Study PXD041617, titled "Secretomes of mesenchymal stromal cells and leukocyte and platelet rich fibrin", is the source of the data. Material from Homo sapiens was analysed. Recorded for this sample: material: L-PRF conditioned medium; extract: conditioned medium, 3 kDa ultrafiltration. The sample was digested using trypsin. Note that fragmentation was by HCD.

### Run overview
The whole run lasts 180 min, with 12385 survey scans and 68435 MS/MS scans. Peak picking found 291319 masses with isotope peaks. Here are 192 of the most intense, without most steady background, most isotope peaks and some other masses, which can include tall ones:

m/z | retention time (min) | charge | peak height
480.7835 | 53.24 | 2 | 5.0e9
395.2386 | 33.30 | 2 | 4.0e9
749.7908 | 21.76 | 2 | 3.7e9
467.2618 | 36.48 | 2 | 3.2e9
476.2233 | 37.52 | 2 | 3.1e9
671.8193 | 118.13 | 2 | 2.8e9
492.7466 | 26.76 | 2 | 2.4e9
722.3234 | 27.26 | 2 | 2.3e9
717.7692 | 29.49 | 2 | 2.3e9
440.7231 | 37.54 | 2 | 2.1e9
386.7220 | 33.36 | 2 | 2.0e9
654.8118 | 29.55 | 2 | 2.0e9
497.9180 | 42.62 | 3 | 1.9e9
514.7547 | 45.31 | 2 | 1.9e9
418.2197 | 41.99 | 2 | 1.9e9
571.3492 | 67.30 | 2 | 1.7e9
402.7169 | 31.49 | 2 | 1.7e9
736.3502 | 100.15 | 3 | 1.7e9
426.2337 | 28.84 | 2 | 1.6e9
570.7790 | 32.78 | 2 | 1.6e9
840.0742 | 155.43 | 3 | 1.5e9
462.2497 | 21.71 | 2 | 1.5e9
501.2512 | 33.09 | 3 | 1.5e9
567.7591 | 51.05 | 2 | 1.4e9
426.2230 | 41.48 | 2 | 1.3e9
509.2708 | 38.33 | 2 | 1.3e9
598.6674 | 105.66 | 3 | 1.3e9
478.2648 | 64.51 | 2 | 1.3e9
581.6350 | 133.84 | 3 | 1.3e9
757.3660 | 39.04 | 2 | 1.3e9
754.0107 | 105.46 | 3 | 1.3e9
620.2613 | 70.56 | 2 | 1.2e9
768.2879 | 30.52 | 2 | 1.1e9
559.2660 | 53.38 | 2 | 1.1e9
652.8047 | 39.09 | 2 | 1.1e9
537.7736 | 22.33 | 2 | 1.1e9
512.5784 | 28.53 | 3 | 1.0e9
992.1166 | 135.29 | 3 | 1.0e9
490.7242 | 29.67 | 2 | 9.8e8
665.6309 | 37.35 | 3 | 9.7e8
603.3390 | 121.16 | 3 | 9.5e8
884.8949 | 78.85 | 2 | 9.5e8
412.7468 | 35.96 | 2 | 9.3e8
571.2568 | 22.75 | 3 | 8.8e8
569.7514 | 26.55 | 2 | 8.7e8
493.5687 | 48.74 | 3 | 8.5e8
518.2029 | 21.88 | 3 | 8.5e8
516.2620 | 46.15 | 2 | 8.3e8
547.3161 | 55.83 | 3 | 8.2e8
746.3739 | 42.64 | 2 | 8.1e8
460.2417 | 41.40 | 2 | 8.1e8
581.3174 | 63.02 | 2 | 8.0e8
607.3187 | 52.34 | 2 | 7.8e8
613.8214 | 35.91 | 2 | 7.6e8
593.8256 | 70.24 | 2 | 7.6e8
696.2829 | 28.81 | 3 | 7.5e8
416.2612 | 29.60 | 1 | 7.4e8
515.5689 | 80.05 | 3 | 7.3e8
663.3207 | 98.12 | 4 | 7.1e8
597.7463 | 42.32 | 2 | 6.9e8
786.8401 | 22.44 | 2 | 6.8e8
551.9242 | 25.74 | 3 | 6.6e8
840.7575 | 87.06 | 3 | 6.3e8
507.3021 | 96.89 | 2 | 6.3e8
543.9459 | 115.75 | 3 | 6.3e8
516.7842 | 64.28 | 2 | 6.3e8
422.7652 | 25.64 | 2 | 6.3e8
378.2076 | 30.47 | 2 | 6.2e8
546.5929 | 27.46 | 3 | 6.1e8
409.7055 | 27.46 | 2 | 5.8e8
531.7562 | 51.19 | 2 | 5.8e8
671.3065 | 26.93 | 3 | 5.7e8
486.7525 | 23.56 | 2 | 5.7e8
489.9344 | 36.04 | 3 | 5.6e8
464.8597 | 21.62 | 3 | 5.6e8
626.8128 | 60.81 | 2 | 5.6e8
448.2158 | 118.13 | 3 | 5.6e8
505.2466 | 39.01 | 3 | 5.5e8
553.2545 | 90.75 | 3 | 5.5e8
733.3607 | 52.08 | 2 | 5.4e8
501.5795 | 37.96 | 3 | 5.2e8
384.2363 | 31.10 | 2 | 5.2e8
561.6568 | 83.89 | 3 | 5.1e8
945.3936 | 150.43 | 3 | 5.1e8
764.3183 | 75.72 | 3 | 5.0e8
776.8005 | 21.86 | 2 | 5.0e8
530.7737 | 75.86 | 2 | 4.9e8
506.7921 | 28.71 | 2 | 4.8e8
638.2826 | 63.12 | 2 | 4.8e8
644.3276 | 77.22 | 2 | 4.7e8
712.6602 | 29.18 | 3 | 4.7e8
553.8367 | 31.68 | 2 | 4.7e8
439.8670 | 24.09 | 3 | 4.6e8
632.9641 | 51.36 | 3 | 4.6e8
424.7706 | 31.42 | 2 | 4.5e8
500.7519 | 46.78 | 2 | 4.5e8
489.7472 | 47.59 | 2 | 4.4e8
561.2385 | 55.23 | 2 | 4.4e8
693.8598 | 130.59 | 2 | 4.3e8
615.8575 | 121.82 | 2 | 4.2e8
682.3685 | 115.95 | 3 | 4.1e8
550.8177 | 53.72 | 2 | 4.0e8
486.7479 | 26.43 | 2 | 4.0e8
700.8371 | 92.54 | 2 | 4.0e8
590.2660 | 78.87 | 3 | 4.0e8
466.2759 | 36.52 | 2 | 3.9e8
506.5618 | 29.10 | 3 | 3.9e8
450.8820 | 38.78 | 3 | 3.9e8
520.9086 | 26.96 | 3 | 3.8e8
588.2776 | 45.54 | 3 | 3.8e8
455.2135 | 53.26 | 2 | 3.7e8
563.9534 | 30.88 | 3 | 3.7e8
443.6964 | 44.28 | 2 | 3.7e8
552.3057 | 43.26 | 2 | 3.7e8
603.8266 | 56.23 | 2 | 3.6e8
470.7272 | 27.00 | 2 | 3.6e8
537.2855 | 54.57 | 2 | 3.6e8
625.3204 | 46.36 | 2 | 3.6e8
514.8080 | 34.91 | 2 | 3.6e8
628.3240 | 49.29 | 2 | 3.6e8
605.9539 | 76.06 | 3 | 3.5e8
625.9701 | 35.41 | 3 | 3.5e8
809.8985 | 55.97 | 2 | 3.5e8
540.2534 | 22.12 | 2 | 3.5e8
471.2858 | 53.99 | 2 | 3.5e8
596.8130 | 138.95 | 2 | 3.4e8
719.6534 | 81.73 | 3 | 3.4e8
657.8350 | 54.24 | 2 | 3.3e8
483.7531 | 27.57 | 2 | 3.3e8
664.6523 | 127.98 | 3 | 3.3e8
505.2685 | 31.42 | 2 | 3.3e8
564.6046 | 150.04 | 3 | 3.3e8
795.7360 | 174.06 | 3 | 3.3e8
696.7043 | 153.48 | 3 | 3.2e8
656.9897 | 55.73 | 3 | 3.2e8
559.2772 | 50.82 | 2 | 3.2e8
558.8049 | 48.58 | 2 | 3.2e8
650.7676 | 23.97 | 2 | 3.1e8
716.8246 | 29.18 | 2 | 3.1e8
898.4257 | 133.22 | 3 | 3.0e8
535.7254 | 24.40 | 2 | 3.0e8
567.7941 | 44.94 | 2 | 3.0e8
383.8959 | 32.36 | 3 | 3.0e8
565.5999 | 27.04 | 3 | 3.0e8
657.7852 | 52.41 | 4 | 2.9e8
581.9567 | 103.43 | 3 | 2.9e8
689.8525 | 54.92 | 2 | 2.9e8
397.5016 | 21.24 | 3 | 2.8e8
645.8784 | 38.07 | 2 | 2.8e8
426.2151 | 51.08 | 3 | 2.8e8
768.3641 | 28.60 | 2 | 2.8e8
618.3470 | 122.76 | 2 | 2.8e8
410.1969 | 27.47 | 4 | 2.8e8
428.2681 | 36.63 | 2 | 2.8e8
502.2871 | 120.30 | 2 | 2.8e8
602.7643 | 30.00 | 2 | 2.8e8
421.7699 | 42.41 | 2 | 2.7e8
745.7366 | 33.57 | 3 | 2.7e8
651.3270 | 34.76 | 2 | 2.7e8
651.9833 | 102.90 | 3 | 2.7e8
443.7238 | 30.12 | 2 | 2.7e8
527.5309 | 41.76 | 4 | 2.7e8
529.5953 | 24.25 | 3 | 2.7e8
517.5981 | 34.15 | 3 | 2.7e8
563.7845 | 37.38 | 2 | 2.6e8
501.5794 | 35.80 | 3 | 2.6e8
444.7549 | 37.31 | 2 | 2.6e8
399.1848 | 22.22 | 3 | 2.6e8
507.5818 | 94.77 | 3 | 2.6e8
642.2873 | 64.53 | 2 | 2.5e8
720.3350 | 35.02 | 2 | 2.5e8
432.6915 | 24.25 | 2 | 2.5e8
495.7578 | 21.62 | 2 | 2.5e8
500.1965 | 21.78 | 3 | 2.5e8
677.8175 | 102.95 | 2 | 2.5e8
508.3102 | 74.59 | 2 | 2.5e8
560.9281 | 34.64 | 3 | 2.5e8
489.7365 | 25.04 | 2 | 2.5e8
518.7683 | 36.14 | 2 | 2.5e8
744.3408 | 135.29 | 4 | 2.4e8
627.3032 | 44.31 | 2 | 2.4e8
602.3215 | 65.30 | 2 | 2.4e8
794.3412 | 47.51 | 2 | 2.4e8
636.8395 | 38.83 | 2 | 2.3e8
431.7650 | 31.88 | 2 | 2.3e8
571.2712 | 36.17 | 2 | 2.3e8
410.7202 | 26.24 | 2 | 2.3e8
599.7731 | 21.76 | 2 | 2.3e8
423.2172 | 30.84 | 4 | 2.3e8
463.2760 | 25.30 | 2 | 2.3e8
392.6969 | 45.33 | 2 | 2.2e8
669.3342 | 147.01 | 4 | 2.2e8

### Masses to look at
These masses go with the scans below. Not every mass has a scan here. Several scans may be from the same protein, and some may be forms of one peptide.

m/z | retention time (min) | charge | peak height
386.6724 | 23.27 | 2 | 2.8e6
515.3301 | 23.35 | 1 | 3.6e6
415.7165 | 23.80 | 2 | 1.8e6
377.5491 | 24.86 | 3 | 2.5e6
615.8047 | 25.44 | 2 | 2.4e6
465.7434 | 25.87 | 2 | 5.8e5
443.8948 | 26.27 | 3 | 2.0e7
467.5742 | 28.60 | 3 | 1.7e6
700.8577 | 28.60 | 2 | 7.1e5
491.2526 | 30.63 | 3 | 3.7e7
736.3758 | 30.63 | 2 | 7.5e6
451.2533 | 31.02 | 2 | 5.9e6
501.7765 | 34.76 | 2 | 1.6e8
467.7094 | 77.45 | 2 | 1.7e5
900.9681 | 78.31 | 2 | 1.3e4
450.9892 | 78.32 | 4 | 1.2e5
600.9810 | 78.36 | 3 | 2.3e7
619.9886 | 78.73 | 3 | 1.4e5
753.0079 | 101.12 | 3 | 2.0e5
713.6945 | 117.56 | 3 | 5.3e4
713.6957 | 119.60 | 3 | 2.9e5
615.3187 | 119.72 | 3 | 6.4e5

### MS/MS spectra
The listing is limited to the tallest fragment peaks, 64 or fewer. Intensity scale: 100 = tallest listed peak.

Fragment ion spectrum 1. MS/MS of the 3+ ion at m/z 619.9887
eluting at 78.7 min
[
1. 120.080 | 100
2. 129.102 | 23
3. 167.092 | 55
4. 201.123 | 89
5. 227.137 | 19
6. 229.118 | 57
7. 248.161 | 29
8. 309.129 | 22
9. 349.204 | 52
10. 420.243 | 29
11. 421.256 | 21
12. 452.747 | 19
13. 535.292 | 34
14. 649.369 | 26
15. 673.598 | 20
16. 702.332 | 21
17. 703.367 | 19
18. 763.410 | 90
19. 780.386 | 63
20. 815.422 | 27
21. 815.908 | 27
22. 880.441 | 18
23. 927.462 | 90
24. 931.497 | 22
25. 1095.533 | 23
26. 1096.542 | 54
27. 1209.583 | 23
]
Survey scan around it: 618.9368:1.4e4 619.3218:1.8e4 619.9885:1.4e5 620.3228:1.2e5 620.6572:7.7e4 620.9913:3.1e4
Likeliest peptide: VELLH[Carbamidomethyl]NPAFC[Carbamidomethyl]SLATTK
Conf.: 90%
Other contenders: none
Fragment matches: 120.080 -> immonium F | 129.102 -> y_1-H2O | 201.123 -> a_2 | 229.118 -> b_2 | 248.161 -> y_2 | 309.129 -> int H[Carbamidomethyl]N | 349.204 -> y_3 | 420.243 -> y_4 | 421.256 -> int LLH[Carbamidomethyl] | 649.369 -> b_5 | 702.332 -> y_12++ | 763.410 -> b_6 | 780.386 -> y_7 | 815.422 -> y_14++ | 927.462 -> y_8 | 931.497 -> b_8 | 1095.533 -> y_10 | 1209.583 -> y_11

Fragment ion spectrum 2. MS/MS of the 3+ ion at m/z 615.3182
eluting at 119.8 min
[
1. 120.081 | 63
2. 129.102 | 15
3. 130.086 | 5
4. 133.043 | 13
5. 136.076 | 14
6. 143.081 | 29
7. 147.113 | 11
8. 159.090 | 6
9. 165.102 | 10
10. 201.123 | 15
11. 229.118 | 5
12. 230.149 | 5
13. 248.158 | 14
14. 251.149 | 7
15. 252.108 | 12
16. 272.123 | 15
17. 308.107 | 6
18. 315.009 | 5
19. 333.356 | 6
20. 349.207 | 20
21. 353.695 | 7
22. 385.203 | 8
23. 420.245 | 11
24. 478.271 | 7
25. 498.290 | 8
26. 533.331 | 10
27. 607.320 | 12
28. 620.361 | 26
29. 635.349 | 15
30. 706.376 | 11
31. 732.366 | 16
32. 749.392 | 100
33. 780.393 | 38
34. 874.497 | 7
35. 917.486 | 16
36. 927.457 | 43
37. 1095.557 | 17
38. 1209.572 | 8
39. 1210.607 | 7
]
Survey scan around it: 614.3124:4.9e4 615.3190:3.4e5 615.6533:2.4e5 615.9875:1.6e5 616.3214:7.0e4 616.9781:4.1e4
Against scan 1, this peptide measures about 14.01 Da lighter. The peaks in common include that scan's y_2, y_3, y_4, y_7, y_8, y_10 and y_11. Moved by the same mass: that scan's b_5 to 635.349, b_6 to 749.392, b_8 to 917.486.
Likeliest peptide: [Carbamyl]-VELLHNPAFC[Carbamidomethyl]SLATTK
Conf.: 85%
Other contenders: none
Fragment matches: 120.081 -> immonium F | 129.102 -> y_1-H2O | 130.086 -> y_1-NH3 | 133.043 -> immonium C(cam) | 143.081 -> b_1 | 147.113 -> y_1 | 201.123 -> int SL | 230.149 -> y_2-H2O | 248.158 -> y_2 | 251.149 -> int LH | 252.108 -> int HN | 272.123 -> b_2 | 308.107 -> int FC[Carbamidomethyl] | 349.207 -> y_3 | 385.203 -> b_3 | 420.245 -> y_4 | 498.290 -> b_4 | 533.331 -> y_5 | 620.361 -> y_6 | 635.349 -> b_5 | 732.366 -> b_6-NH3 | 749.392 -> b_6 | 780.393 -> y_7 | 917.486 -> b_8 | 927.457 -> y_8 | 1095.557 -> y_10 | 1209.572 -> y_11

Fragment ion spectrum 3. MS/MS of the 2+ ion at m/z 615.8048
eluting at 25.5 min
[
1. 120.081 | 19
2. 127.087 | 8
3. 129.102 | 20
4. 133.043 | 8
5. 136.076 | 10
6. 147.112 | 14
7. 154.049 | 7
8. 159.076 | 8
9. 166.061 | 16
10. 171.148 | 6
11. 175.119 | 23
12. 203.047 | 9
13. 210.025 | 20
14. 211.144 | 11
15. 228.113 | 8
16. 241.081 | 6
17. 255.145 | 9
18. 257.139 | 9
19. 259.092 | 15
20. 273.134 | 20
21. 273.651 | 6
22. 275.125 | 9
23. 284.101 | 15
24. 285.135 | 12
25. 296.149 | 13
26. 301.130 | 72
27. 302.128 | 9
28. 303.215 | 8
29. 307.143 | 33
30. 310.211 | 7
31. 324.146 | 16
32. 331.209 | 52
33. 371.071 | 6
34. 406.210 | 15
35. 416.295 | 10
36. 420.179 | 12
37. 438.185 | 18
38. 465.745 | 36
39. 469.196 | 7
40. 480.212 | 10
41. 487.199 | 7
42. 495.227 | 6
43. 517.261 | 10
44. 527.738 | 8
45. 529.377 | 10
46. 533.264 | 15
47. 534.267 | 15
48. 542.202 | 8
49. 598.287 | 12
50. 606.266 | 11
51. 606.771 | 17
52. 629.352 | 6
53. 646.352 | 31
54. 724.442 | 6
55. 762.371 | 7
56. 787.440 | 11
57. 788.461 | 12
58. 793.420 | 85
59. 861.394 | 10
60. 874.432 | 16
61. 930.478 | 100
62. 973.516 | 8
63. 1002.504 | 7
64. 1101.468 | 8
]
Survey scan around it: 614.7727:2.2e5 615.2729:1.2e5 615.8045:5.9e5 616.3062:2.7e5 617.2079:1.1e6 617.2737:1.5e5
Likeliest peptide: YHHFISDGVR
Conf.: 99%
Other contenders: none
Fragment matches: 120.081 -> immonium F | 136.076 -> immonium Y | 175.119 -> y_1 | 257.139 -> int HF-CO | 273.134 -> a_2 | 275.125 -> int HH | 285.135 -> int HF | 301.130 -> b_2 | 331.209 -> y_3 | 420.179 -> b_3-H2O | 438.185 -> b_3 | 465.745 -> y_8++ | 533.264 -> y_5 | 534.267 -> y_9++ | 646.352 -> y_6 | 793.420 -> y_7 | 930.478 -> y_8

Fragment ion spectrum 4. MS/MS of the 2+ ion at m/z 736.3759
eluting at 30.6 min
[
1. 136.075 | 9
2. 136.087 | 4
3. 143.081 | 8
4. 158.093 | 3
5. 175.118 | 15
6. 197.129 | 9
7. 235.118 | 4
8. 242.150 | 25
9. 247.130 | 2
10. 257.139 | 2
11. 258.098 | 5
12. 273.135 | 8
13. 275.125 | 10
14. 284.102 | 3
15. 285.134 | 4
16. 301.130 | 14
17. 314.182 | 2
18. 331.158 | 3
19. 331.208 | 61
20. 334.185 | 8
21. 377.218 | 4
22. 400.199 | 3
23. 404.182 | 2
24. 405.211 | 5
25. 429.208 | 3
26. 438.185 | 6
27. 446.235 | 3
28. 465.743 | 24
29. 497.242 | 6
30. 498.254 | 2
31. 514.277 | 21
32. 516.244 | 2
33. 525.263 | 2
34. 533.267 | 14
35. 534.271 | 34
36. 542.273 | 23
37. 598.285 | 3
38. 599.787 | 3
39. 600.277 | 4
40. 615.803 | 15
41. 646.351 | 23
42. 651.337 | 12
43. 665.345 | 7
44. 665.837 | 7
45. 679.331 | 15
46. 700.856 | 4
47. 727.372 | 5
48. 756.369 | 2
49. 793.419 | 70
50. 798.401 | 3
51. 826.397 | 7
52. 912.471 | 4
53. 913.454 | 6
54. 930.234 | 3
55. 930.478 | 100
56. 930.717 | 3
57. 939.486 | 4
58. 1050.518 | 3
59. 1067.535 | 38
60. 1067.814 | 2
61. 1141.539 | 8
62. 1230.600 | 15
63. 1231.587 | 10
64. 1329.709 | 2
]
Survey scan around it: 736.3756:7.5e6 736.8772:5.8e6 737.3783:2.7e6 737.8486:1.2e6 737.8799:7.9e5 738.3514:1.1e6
Compared with scan 3, this peptide measures about 241.14 Da heavier. Recurring here: that scan's y_1, y_3, y_5, y_6, y_7, y_8, y_8++ and y_9++. Shifted by that mass: scan 3's b_2 to 542.273 (b_5 here), b_3 to 679.331 (b_6 here).
Likeliest peptide: AAVYHHFISDGVR
Conf.: 99%
Other contenders: none
Fragment matches: 136.075 -> immonium Y | 143.081 -> b_2 | 158.093 -> y_1-NH3 | 175.118 -> y_1 | 242.150 -> b_3 | 247.130 -> int HH-CO | 257.139 -> int HF-CO | 273.135 -> int YH-CO | 275.125 -> int HH | 285.134 -> int HF | 301.130 -> int YH | 314.182 -> y_3-NH3 | 331.208 -> y_3 | 377.218 -> a_4 | 400.199 -> int VYH | 405.211 -> b_4 | 429.208 -> y_4-NH3 | 438.185 -> int YHH | 446.235 -> y_4 | 465.743 -> y_8++ | 514.277 -> a_5 | 516.244 -> y_5-NH3 | 525.263 -> y_9-H2O++ | 533.267 -> y_5 | 534.271 -> y_9++ | 542.273 -> b_5 | 599.787 -> b_11++ | 615.803 -> y_10++ | 646.351 -> y_6 | 651.337 -> a_6 | 679.331 -> b_6 | 700.856 -> y_12++ | 727.372 -> precursor-H2O++ | 793.419 -> y_7 | 798.401 -> a_7 | 826.397 -> b_7 | 912.471 -> y_8-H2O | 913.454 -> y_8-NH3 | 930.478 -> y_8 | 939.486 -> b_8 | 1050.518 -> y_9-NH3 | 1067.535 -> y_9 | 1141.539 -> b_10 | 1230.600 -> y_10

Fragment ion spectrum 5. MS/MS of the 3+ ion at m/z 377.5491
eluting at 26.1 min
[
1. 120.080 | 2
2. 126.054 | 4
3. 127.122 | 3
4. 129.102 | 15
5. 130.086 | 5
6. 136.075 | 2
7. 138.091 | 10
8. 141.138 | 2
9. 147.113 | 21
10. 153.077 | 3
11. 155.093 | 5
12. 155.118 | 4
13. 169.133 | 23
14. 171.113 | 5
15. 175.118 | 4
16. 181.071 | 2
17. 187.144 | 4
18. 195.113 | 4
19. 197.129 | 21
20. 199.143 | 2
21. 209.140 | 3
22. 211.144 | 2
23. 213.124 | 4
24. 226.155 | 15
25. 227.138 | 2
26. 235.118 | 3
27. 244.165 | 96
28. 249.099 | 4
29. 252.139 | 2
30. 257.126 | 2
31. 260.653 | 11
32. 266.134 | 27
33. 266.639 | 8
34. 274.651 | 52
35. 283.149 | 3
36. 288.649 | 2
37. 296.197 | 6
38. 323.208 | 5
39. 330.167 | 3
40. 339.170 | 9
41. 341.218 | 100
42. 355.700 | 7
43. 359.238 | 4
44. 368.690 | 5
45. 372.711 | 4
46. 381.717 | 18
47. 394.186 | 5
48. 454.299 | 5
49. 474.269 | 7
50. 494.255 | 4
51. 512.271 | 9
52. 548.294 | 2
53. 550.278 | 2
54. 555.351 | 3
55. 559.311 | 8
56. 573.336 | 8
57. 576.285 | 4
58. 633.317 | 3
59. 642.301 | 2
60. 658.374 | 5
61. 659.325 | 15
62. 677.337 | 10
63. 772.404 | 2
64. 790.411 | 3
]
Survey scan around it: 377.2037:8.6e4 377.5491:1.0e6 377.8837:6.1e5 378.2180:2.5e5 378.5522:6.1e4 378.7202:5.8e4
Likeliest peptide: HQQT[Dehydrated]VTIPPK
Conf.: 85%
Other contenders: none
Fragment matches: 129.102 -> y_1-H2O | 130.086 -> y_1-NH3 | 147.113 -> y_1 | 171.113 -> y_3++ | 195.113 -> int PP | 211.144 -> int IP | 226.155 -> y_2-H2O | 227.138 -> y_2-NH3 | 244.165 -> y_2 | 249.099 -> b_2-NH3 | 257.126 -> int QQ | 288.649 -> b_5++ | 323.208 -> y_3-H2O | 330.167 -> b_6-H2O++ | 339.170 -> b_6++ | 341.218 -> y_3 | 394.186 -> b_3 | 454.299 -> y_4 | 548.294 -> a_5 | 555.351 -> y_5 | 576.285 -> b_5 | 659.325 -> b_6-H2O | 677.337 -> b_6 | 772.404 -> b_7-H2O | 790.411 -> b_7

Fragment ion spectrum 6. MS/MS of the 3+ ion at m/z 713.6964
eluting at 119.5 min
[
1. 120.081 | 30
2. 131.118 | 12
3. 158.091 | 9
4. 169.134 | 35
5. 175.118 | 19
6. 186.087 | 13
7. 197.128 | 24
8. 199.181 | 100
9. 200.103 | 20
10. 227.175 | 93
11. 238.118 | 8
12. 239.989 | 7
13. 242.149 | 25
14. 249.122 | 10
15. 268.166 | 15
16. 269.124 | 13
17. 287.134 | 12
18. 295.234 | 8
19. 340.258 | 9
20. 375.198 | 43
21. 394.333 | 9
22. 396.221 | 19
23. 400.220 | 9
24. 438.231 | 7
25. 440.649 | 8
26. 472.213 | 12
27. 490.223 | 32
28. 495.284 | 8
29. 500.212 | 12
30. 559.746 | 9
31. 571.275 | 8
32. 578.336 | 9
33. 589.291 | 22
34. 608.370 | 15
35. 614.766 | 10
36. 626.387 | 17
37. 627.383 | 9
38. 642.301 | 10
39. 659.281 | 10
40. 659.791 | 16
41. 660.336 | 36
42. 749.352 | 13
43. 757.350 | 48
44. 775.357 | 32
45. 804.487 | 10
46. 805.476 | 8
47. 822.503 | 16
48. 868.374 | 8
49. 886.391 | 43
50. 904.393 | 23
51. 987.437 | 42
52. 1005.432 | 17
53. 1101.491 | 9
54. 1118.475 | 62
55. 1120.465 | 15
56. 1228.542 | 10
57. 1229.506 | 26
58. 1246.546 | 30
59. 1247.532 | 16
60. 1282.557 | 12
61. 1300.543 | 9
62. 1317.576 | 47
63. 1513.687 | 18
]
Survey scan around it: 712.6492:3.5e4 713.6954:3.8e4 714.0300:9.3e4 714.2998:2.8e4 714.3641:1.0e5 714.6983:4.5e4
Likeliest peptide: unknown

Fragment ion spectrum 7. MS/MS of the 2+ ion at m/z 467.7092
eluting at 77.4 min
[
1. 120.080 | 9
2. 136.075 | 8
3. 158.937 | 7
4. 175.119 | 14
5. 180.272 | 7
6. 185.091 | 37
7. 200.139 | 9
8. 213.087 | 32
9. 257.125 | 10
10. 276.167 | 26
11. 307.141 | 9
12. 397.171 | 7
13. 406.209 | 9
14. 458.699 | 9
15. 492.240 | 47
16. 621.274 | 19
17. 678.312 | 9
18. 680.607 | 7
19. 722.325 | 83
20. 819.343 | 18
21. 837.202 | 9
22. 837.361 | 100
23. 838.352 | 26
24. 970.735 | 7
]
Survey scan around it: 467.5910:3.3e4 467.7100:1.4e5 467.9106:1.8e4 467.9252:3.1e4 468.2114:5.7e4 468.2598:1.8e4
Likeliest peptide: PDTESETR
Conf.: 99%
Other contenders: none
Fragment matches: 175.119 -> y_1 | 185.091 -> a_2 | 213.087 -> b_2 | 276.167 -> y_2 | 458.699 -> precursor-H2O++ | 492.240 -> y_4 | 621.274 -> y_5 | 722.325 -> y_6 | 819.343 -> y_7-H2O | 837.361 -> y_7

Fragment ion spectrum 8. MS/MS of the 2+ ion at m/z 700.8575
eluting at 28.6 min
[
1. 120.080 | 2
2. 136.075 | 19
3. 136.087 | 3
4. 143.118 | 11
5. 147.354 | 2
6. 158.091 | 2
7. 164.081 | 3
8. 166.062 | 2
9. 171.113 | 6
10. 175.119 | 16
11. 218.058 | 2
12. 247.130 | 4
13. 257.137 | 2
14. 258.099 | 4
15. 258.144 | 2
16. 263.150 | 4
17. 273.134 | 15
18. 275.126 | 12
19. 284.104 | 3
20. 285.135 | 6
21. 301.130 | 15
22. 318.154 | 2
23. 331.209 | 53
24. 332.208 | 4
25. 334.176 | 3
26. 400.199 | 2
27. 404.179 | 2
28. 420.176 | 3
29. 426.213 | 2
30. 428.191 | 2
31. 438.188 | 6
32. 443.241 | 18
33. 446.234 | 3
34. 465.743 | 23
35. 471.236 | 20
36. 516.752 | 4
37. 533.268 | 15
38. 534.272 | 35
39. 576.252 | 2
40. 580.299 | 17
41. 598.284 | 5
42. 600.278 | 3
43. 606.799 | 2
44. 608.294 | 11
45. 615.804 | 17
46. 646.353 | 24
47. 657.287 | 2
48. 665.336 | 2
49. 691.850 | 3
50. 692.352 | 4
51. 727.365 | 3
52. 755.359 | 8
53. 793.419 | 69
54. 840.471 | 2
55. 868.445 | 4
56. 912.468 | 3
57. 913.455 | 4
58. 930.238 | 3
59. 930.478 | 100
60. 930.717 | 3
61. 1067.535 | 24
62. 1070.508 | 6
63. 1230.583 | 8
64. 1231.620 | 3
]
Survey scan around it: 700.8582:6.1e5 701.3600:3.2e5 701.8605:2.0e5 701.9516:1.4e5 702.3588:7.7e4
Compared with scan 4, this peptide measures about 71.04 Da lighter. Shared peaks include that scan's y_5, y_6, y_7, y_8, y_8++, y_9, y_9++ and y_10++. Shifted by that mass: scan 4's b_3 to 171.113 (b_2 here), b_4 to 334.176 (b_3 here), b_5 to 471.236 (b_4 here), b_6 to 608.294 (b_5 here), b_7 to 755.359 (b_6 here).
Likeliest peptide: AVYHHFISDGVR
Conf.: 99%
Other contenders: none
Fragment matches: 120.080 -> immonium F | 136.075 -> immonium Y | 143.118 -> a_2 | 158.091 -> y_1-NH3 | 171.113 -> b_2 | 175.119 -> y_1 | 247.130 -> int HH-CO | 257.137 -> int HF-CO | 273.134 -> int YH-CO | 275.126 -> int HH | 285.135 -> int HF | 301.130 -> int YH | 331.209 -> y_3 | 334.176 -> b_3 | 400.199 -> int VYH | 438.188 -> int YHH | 443.241 -> a_4 | 446.234 -> y_4 | 465.743 -> y_8++ | 471.236 -> b_4 | 533.268 -> y_5 | 534.272 -> y_9++ | 580.299 -> a_5 | 606.799 -> y_10-H2O++ | 608.294 -> b_5 | 615.804 -> y_10++ | 646.353 -> y_6 | 665.336 -> y_11++ | 691.850 -> precursor-H2O++ | 692.352 -> precursor-H2O++ M+1 | 727.365 -> a_6 | 755.359 -> b_6 | 793.419 -> y_7 | 868.445 -> b_7 | 912.468 -> y_8-H2O | 913.455 -> y_8-NH3 | 930.478 -> y_8 | 1067.535 -> y_9 | 1070.508 -> b_9

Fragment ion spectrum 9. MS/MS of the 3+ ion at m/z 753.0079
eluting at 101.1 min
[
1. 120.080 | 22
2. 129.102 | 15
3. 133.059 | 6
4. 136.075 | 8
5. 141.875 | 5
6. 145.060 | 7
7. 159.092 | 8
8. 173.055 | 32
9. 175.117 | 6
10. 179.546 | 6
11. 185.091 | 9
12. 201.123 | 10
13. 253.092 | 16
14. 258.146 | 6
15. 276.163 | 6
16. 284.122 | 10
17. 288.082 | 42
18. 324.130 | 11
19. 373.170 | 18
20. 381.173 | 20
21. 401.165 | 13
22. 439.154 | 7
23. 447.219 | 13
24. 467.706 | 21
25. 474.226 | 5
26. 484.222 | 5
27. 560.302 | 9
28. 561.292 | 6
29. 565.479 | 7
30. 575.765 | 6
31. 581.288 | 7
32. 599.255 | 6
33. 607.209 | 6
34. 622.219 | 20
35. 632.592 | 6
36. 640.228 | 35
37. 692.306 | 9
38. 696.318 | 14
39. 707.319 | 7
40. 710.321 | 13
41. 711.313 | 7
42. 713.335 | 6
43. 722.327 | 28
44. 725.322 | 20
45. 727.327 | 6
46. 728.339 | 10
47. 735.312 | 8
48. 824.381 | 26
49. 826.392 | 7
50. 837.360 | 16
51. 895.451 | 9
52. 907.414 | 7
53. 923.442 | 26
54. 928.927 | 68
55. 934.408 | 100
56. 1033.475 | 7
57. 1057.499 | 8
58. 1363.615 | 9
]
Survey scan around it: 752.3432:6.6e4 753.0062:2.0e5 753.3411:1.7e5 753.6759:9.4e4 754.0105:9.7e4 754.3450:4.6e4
Relative to scan 7, this peptide measures about 1322.60 Da heavier. Shared peaks include that scan's y_1, y_2, y_6 and y_7.
Likeliest peptide: [Carbamyl]-EDIPPADLSDQVPDTESETR
Conf.: 90%
Other contenders: none
Fragment matches: 145.060 -> a_1 | 173.055 -> b_1 | 175.117 -> y_1 | 201.123 -> int LS | 276.163 -> y_2 | 284.122 -> int PAD | 288.082 -> b_2 | 373.170 -> a_3 | 381.173 -> int PPAD | 401.165 -> b_3 | 467.706 -> y_8++ | 474.226 -> y_4-H2O | 581.288 -> int PPADLS | 722.327 -> y_6 | 837.360 -> y_7 | 928.927 -> y_17++ | 934.408 -> y_8 | 1033.475 -> y_9

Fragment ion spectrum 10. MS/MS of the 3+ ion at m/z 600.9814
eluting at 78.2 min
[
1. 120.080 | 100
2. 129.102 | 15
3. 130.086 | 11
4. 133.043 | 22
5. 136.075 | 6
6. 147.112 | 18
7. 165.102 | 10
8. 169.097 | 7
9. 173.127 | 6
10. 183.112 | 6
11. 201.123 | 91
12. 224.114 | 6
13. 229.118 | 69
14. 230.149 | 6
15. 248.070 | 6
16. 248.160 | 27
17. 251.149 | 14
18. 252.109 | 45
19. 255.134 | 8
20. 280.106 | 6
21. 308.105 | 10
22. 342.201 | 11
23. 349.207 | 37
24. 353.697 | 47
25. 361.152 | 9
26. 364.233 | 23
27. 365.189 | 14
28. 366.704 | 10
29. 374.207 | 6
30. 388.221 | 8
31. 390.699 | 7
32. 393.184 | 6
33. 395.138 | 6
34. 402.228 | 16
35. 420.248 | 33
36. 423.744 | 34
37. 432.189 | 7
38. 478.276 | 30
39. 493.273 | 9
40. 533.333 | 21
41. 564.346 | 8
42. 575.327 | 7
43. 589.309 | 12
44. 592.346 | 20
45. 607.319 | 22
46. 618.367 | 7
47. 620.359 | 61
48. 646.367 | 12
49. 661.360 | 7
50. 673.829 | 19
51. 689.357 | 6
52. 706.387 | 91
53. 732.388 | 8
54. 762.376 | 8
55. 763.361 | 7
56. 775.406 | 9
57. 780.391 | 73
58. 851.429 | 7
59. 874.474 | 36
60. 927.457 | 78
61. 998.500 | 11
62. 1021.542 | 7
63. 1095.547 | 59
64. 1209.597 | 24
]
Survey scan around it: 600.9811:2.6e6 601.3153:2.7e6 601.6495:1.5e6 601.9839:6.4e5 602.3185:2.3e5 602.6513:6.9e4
Against scan 1, the neutral mass is about 57.02 Da lighter. Recurring here: that scan's b_2, y_2, y_3, y_4, y_7, y_8, y_10 and y_11. Shifted by that mass, divided by the ion's charge: that scan's b_5 to 592.346, b_6 to 706.387, b_8 to 874.474, y_12++ to 673.829.
Likeliest peptide: VELLHNPAFC[Carbamidomethyl]SLATTK
Conf.: 99%
Other contenders: none
Fragment matches: 120.080 -> immonium F | 129.102 -> y_1-H2O | 130.086 -> y_1-NH3 | 133.043 -> immonium C(cam) | 147.112 -> y_1 | 169.097 -> int PA | 201.123 -> a_2 | 224.114 -> int HN-CO | 229.118 -> b_2 | 230.149 -> y_2-H2O | 248.070 -> int C[Carbamidomethyl]S | 248.160 -> y_2 | 251.149 -> int LH | 252.109 -> int HN | 308.105 -> int FC[Carbamidomethyl] | 342.201 -> b_3 | 349.207 -> y_3 | 353.697 -> b_6++ | 361.152 -> int C[Carbamidomethyl]SL | 364.233 -> int LLH | 365.189 -> int LHN | 390.699 -> y_7++ | 395.138 -> int FC[Carbamidomethyl]S | 402.228 -> b_7++ | 420.248 -> y_4 | 432.189 -> int C[Carbamidomethyl]SLA | 478.276 -> int LLHN | 493.273 -> int ELLH | 533.333 -> y_5 | 564.346 -> a_5 | 592.346 -> b_5 | 620.359 -> y_6 | 673.829 -> y_12++ | 689.357 -> b_6-NH3 | 706.387 -> b_6 | 762.376 -> y_7-H2O | 763.361 -> y_7-NH3 | 780.391 -> y_7 | 851.429 -> y_15++ | 874.474 -> b_8 | 927.457 -> y_8 | 998.500 -> y_9 | 1021.542 -> b_9 | 1095.547 -> y_10 | 1209.597 -> y_11

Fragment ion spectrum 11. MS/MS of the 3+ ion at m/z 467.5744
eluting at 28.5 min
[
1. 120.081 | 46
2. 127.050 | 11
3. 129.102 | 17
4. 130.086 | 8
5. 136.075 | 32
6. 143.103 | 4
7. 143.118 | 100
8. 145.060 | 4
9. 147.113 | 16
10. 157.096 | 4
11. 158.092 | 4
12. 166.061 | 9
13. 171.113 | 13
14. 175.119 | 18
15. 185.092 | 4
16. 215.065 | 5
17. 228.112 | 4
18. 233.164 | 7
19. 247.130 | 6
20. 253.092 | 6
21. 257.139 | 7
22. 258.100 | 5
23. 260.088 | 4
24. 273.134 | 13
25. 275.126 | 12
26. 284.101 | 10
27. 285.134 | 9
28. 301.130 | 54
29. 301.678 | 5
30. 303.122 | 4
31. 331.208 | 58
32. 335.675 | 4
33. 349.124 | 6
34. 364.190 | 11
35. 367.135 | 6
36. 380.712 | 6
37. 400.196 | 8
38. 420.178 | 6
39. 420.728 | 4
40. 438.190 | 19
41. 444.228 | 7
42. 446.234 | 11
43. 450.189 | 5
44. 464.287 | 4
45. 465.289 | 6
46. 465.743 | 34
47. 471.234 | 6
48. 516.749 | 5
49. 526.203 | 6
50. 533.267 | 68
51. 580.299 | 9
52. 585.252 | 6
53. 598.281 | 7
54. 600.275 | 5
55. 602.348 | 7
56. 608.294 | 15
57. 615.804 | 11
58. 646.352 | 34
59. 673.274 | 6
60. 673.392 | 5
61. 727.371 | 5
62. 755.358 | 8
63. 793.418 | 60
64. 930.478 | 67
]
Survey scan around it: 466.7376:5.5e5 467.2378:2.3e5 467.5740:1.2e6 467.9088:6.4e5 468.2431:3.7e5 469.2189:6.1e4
The same neutral mass as scan 8, at another charge and at about the same time. The peaks in common include scan 8's y_3, y_4, y_5, y_6, y_7, y_8, y_8++ and y_10++.
Likeliest peptide: AVYHHFISDGVR
Conf.: 99%
Other contenders: none
Fragment matches: 120.081 -> immonium F | 129.102 -> int GV-CO | 136.075 -> immonium Y | 143.118 -> a_2 | 157.096 -> int GV | 158.092 -> y_1-NH3 | 171.113 -> b_2 | 175.119 -> y_1 | 247.130 -> int HH-CO | 257.139 -> int HF-CO | 260.088 -> int SDG | 273.134 -> int YH-CO | 275.126 -> int HH | 285.134 -> int HF | 301.130 -> int YH | 331.208 -> y_3 | 400.196 -> int VYH | 438.190 -> int YHH | 446.234 -> y_4 | 465.743 -> y_8++ | 471.234 -> b_4 | 533.267 -> y_5 | 580.299 -> a_5 | 585.252 -> int YHHF | 608.294 -> b_5 | 615.804 -> y_10++ | 646.352 -> y_6 | 727.371 -> a_6 | 755.358 -> b_6 | 793.418 -> y_7 | 930.478 -> y_8

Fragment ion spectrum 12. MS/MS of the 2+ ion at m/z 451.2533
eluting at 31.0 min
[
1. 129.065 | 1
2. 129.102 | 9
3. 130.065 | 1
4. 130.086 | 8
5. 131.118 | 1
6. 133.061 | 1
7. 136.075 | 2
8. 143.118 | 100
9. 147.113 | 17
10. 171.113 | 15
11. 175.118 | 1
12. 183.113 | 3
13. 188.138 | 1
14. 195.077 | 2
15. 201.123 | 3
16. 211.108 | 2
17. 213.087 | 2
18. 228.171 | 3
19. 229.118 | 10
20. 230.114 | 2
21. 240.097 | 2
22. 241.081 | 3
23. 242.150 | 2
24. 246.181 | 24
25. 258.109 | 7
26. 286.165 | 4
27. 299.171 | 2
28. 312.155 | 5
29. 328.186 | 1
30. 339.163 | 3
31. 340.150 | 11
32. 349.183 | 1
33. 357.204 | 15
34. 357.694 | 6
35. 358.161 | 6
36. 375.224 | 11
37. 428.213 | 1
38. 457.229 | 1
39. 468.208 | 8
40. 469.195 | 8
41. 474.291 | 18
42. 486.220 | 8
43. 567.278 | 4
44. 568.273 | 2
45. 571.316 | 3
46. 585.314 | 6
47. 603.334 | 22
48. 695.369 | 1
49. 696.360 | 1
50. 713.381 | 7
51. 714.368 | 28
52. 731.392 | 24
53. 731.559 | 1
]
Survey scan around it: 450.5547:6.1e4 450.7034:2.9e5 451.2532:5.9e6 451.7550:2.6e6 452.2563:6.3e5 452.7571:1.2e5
Likeliest peptide: GLQEVEVK
Conf.: 99%
Other contenders: none
Fragment matches: 129.102 -> y_1-H2O | 130.086 -> y_1-NH3 | 143.118 -> a_2 | 147.113 -> y_1 | 171.113 -> b_2 | 201.123 -> int EV-CO | 211.108 -> int EV-H2O | 228.171 -> y_2-H2O | 229.118 -> int EV | 230.114 -> int QE-CO | 240.097 -> int QE-H2O | 242.150 -> int LQ | 246.181 -> y_2 | 258.109 -> int QE | 299.171 -> b_3 | 328.186 -> int VEV | 340.150 -> int EVE-H2O | 358.161 -> int EVE | 375.224 -> y_3 | 428.213 -> b_4 | 457.229 -> int EVEV | 474.291 -> y_4 | 486.220 -> int QEVE | 603.334 -> y_5 | 713.381 -> y_6-H2O | 714.368 -> y_6-NH3 | 731.392 -> y_6

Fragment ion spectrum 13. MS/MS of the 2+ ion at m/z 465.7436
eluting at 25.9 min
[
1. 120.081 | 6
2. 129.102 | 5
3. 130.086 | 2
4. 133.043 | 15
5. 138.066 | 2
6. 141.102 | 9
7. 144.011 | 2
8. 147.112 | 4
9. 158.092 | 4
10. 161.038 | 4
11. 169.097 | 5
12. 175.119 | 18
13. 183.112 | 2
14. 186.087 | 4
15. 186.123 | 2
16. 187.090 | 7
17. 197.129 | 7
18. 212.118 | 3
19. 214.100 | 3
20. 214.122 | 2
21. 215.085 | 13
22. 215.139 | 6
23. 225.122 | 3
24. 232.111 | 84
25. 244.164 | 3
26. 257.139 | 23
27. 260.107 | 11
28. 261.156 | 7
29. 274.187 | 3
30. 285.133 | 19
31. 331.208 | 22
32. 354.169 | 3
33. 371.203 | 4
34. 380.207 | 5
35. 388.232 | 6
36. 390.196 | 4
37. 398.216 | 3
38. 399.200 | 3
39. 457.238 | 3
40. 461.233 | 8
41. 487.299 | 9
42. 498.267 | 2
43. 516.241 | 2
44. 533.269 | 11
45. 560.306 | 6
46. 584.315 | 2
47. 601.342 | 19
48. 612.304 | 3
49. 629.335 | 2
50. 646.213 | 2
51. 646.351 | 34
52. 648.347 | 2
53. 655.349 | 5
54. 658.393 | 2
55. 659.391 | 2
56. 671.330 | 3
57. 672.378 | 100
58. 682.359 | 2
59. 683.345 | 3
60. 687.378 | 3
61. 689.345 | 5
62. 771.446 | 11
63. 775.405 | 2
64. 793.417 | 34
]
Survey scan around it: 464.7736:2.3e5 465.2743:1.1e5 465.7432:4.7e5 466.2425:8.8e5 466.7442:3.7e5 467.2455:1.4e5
Relative to scan 3, this peptide measures about 300.12 Da lighter. The peaks in common include scan 3's y_1, y_3, y_5, y_6 and y_7.
Likeliest peptide: HFISDGVR
Conf.: 99%
Other contenders: none
Fragment matches: 120.081 -> immonium F | 158.092 -> y_1-NH3 | 175.119 -> y_1 | 257.139 -> a_2 | 274.187 -> y_2 | 285.133 -> b_2 | 331.208 -> y_3 | 380.207 -> b_3-H2O | 398.216 -> b_3 | 516.241 -> y_5-NH3 | 533.269 -> y_5 | 646.351 -> y_6 | 775.405 -> y_7-H2O | 793.417 -> y_7

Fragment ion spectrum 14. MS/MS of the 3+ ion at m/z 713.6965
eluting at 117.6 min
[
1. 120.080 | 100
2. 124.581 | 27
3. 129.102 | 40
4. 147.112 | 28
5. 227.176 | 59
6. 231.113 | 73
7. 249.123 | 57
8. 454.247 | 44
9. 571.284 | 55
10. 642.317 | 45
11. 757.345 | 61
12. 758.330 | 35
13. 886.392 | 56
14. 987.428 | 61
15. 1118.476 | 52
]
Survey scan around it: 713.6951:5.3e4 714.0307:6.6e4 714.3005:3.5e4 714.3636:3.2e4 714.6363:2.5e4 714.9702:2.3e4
Likeliest peptide: ILLQGTPVAQMTEDAVD[Dehydrated]AER
Conf.: 25%
Other contenders: ILLQGTPVAQMTEDAVDAE[Dehydrated]R (confidence 15%)
Positional isomers that this scan does not fully resolve.
Fragment matches under the best match: 227.176 -> b_2 | 571.284 -> y_5 | 642.317 -> y_6 | 757.345 -> y_7 | 886.392 -> y_8 | 987.428 -> y_9 | 1118.476 -> y_10

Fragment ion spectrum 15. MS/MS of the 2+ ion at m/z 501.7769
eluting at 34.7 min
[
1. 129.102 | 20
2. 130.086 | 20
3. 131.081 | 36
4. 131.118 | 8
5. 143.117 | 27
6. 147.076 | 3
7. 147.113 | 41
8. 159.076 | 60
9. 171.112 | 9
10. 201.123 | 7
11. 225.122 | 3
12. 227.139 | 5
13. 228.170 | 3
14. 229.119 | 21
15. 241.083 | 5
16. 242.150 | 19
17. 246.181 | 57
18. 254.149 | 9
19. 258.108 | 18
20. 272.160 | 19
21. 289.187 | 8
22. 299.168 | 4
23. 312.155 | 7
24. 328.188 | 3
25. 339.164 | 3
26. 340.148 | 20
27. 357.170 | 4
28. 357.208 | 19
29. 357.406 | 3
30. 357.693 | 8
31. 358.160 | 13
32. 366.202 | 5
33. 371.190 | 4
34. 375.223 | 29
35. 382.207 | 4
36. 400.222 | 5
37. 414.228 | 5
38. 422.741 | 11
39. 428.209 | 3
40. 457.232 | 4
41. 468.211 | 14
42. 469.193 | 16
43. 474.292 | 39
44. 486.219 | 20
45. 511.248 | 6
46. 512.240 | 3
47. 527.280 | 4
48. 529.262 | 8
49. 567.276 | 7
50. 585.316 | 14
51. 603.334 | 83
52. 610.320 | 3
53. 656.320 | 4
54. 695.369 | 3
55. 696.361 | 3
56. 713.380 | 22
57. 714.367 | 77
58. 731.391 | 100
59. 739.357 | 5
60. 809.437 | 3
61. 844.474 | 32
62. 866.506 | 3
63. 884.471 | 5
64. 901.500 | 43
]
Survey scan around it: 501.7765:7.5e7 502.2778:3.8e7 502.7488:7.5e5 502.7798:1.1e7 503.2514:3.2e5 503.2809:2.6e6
Compared with scan 12, the neutral mass is about 101.05 Da heavier. The peaks in common include that scan's y_1, y_2, y_3, y_4, y_5 and y_6. Moved by the same mass: that scan's b_2 to 272.160 (b_3 here), b_3 to 400.222 (b_4 here), b_4 to 529.262 (b_5 here).
Likeliest peptide: TGLQEVEVK
Conf.: 99%
Other contenders: none
Fragment matches: 129.102 -> y_1-H2O | 130.086 -> y_1-NH3 | 131.081 -> a_2 | 143.117 -> int GL-CO | 147.113 -> y_1 | 159.076 -> b_2 | 171.112 -> int GL | 201.123 -> int EV-CO | 228.170 -> y_2-H2O | 229.119 -> int EV | 242.150 -> int LQ | 246.181 -> y_2 | 254.149 -> b_3-H2O | 258.108 -> int QE | 272.160 -> b_3 | 299.168 -> int GLQ | 328.188 -> int VEV | 340.148 -> int EVE-H2O | 358.160 -> int EVE | 366.202 -> y_6++ | 371.190 -> int LQE | 375.223 -> y_3 | 382.207 -> b_4-H2O | 400.222 -> b_4 | 414.228 -> y_7-NH3++ | 422.741 -> y_7++ | 457.232 -> int EVEV | 474.292 -> y_4 | 486.219 -> int QEVE | 511.248 -> b_5-H2O | 512.240 -> b_5-NH3 | 529.262 -> b_5 | 603.334 -> y_5 | 610.320 -> b_6-H2O | 713.380 -> y_6-H2O | 714.367 -> y_6-NH3 | 731.391 -> y_6 | 739.357 -> b_7-H2O | 844.474 -> y_7 | 884.471 -> y_8-NH3 | 901.500 -> y_8

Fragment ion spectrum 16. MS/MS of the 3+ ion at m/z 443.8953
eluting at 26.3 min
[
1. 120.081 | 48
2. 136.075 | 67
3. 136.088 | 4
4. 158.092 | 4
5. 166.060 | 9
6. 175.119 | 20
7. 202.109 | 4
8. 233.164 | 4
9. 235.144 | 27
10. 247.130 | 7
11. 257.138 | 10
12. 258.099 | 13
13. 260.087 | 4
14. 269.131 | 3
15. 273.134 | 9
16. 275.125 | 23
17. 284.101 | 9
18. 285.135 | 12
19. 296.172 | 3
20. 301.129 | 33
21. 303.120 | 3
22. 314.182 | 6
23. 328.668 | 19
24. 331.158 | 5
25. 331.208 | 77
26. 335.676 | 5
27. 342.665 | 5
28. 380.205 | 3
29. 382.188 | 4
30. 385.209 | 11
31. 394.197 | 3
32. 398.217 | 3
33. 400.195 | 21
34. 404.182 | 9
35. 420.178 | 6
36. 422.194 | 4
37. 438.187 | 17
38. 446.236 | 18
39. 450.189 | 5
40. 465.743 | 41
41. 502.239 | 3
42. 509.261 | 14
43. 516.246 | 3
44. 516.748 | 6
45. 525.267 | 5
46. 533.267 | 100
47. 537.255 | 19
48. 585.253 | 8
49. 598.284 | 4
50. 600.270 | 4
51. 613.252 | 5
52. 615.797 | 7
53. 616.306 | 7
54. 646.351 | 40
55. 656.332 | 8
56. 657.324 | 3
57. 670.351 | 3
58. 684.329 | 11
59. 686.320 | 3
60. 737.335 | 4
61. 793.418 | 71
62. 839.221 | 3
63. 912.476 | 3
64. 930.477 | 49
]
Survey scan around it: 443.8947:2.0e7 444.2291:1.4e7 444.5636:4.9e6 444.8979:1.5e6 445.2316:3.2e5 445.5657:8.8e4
Against scan 8, this peptide measures about 71.04 Da lighter. The peaks in common include scan 8's y_3, y_4, y_5, y_6, y_7, y_8, y_8++ and y_10++. Moved by the same mass: scan 8's b_4 to 400.195 (b_3 here), b_5 to 537.255 (b_4 here), b_6 to 684.329 (b_5 here).
Likeliest peptide: VYHHFISDGVR
Conf.: 99%
Other contenders: none
Fragment matches: 120.081 -> immonium F | 136.075 -> immonium Y | 158.092 -> y_1-NH3 | 175.119 -> y_1 | 235.144 -> a_2 | 247.130 -> int HH-CO | 257.138 -> int HF-CO | 260.087 -> int SDG | 269.131 -> b_4++ | 273.134 -> int YH-CO | 275.125 -> int HH | 285.135 -> int HF | 301.129 -> int YH | 314.182 -> y_3-NH3 | 331.208 -> y_3 | 342.665 -> b_5++ | 382.188 -> b_3-H2O | 398.217 -> int HFI | 400.195 -> b_3 | 422.194 -> int HHF | 438.187 -> int YHH | 446.236 -> y_4 | 465.743 -> y_8++ | 509.261 -> a_4 | 525.267 -> y_9-H2O++ | 533.267 -> y_5 | 537.255 -> b_4 | 585.253 -> int YHHF | 615.797 -> y_10++ | 646.351 -> y_6 | 656.332 -> a_5 | 684.329 -> b_5 | 793.418 -> y_7 | 930.477 -> y_8

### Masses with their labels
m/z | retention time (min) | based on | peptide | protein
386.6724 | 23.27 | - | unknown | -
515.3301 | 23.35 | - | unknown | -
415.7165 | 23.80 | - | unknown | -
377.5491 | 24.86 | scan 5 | HQQT[Dehydrated]VTIPPK | C3
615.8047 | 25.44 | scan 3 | YHHFISDGVR | C3
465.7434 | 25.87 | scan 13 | HFISDGVR | C3
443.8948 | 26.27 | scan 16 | VYHHFISDGVR | C3
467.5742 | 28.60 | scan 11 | AVYHHFISDGVR | C3
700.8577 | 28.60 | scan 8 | AVYHHFISDGVR | C3
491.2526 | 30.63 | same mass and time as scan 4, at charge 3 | AAVYHHFISDGVR | C3
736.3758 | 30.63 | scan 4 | AAVYHHFISDGVR | C3
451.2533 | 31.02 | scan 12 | GLQEVEVK | C3
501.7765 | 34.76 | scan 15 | TGLQEVEVK | C3
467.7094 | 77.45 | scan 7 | PDTESETR | C3
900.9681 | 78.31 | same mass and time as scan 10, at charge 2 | VELLHNPAFC[Carbamidomethyl]SLATTK | C3
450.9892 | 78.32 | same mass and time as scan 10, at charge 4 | VELLHNPAFC[Carbamidomethyl]SLATTK | C3
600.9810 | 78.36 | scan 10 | VELLHNPAFC[Carbamidomethyl]SLATTK | C3
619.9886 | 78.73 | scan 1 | VELLH[Carbamidomethyl]NPAFC[Carbamidomethyl]SLATTK | C3
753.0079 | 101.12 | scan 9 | [Carbamyl]-EDIPPADLSDQVPDTESETR | C3
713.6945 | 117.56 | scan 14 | ILLQGTPVAQMTEDAVD[Dehydrated]AER (only a guess) | C3, if the peptide is right
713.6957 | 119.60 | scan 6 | unknown | -
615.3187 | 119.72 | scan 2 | [Carbamyl]-VELLHNPAFC[Carbamidomethyl]SLATTK | C3

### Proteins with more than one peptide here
- Scans 1, 2, 3, 4, 5, 7, 8, 9, 10, 11, 12, 13, 15 and 16: 11 peptides of Complement C3 (C3, P01024). These scans cover residues 864-879, 882-891, 905-926 and 960-979 of its 1663 residues. Scan 14 may belong here too.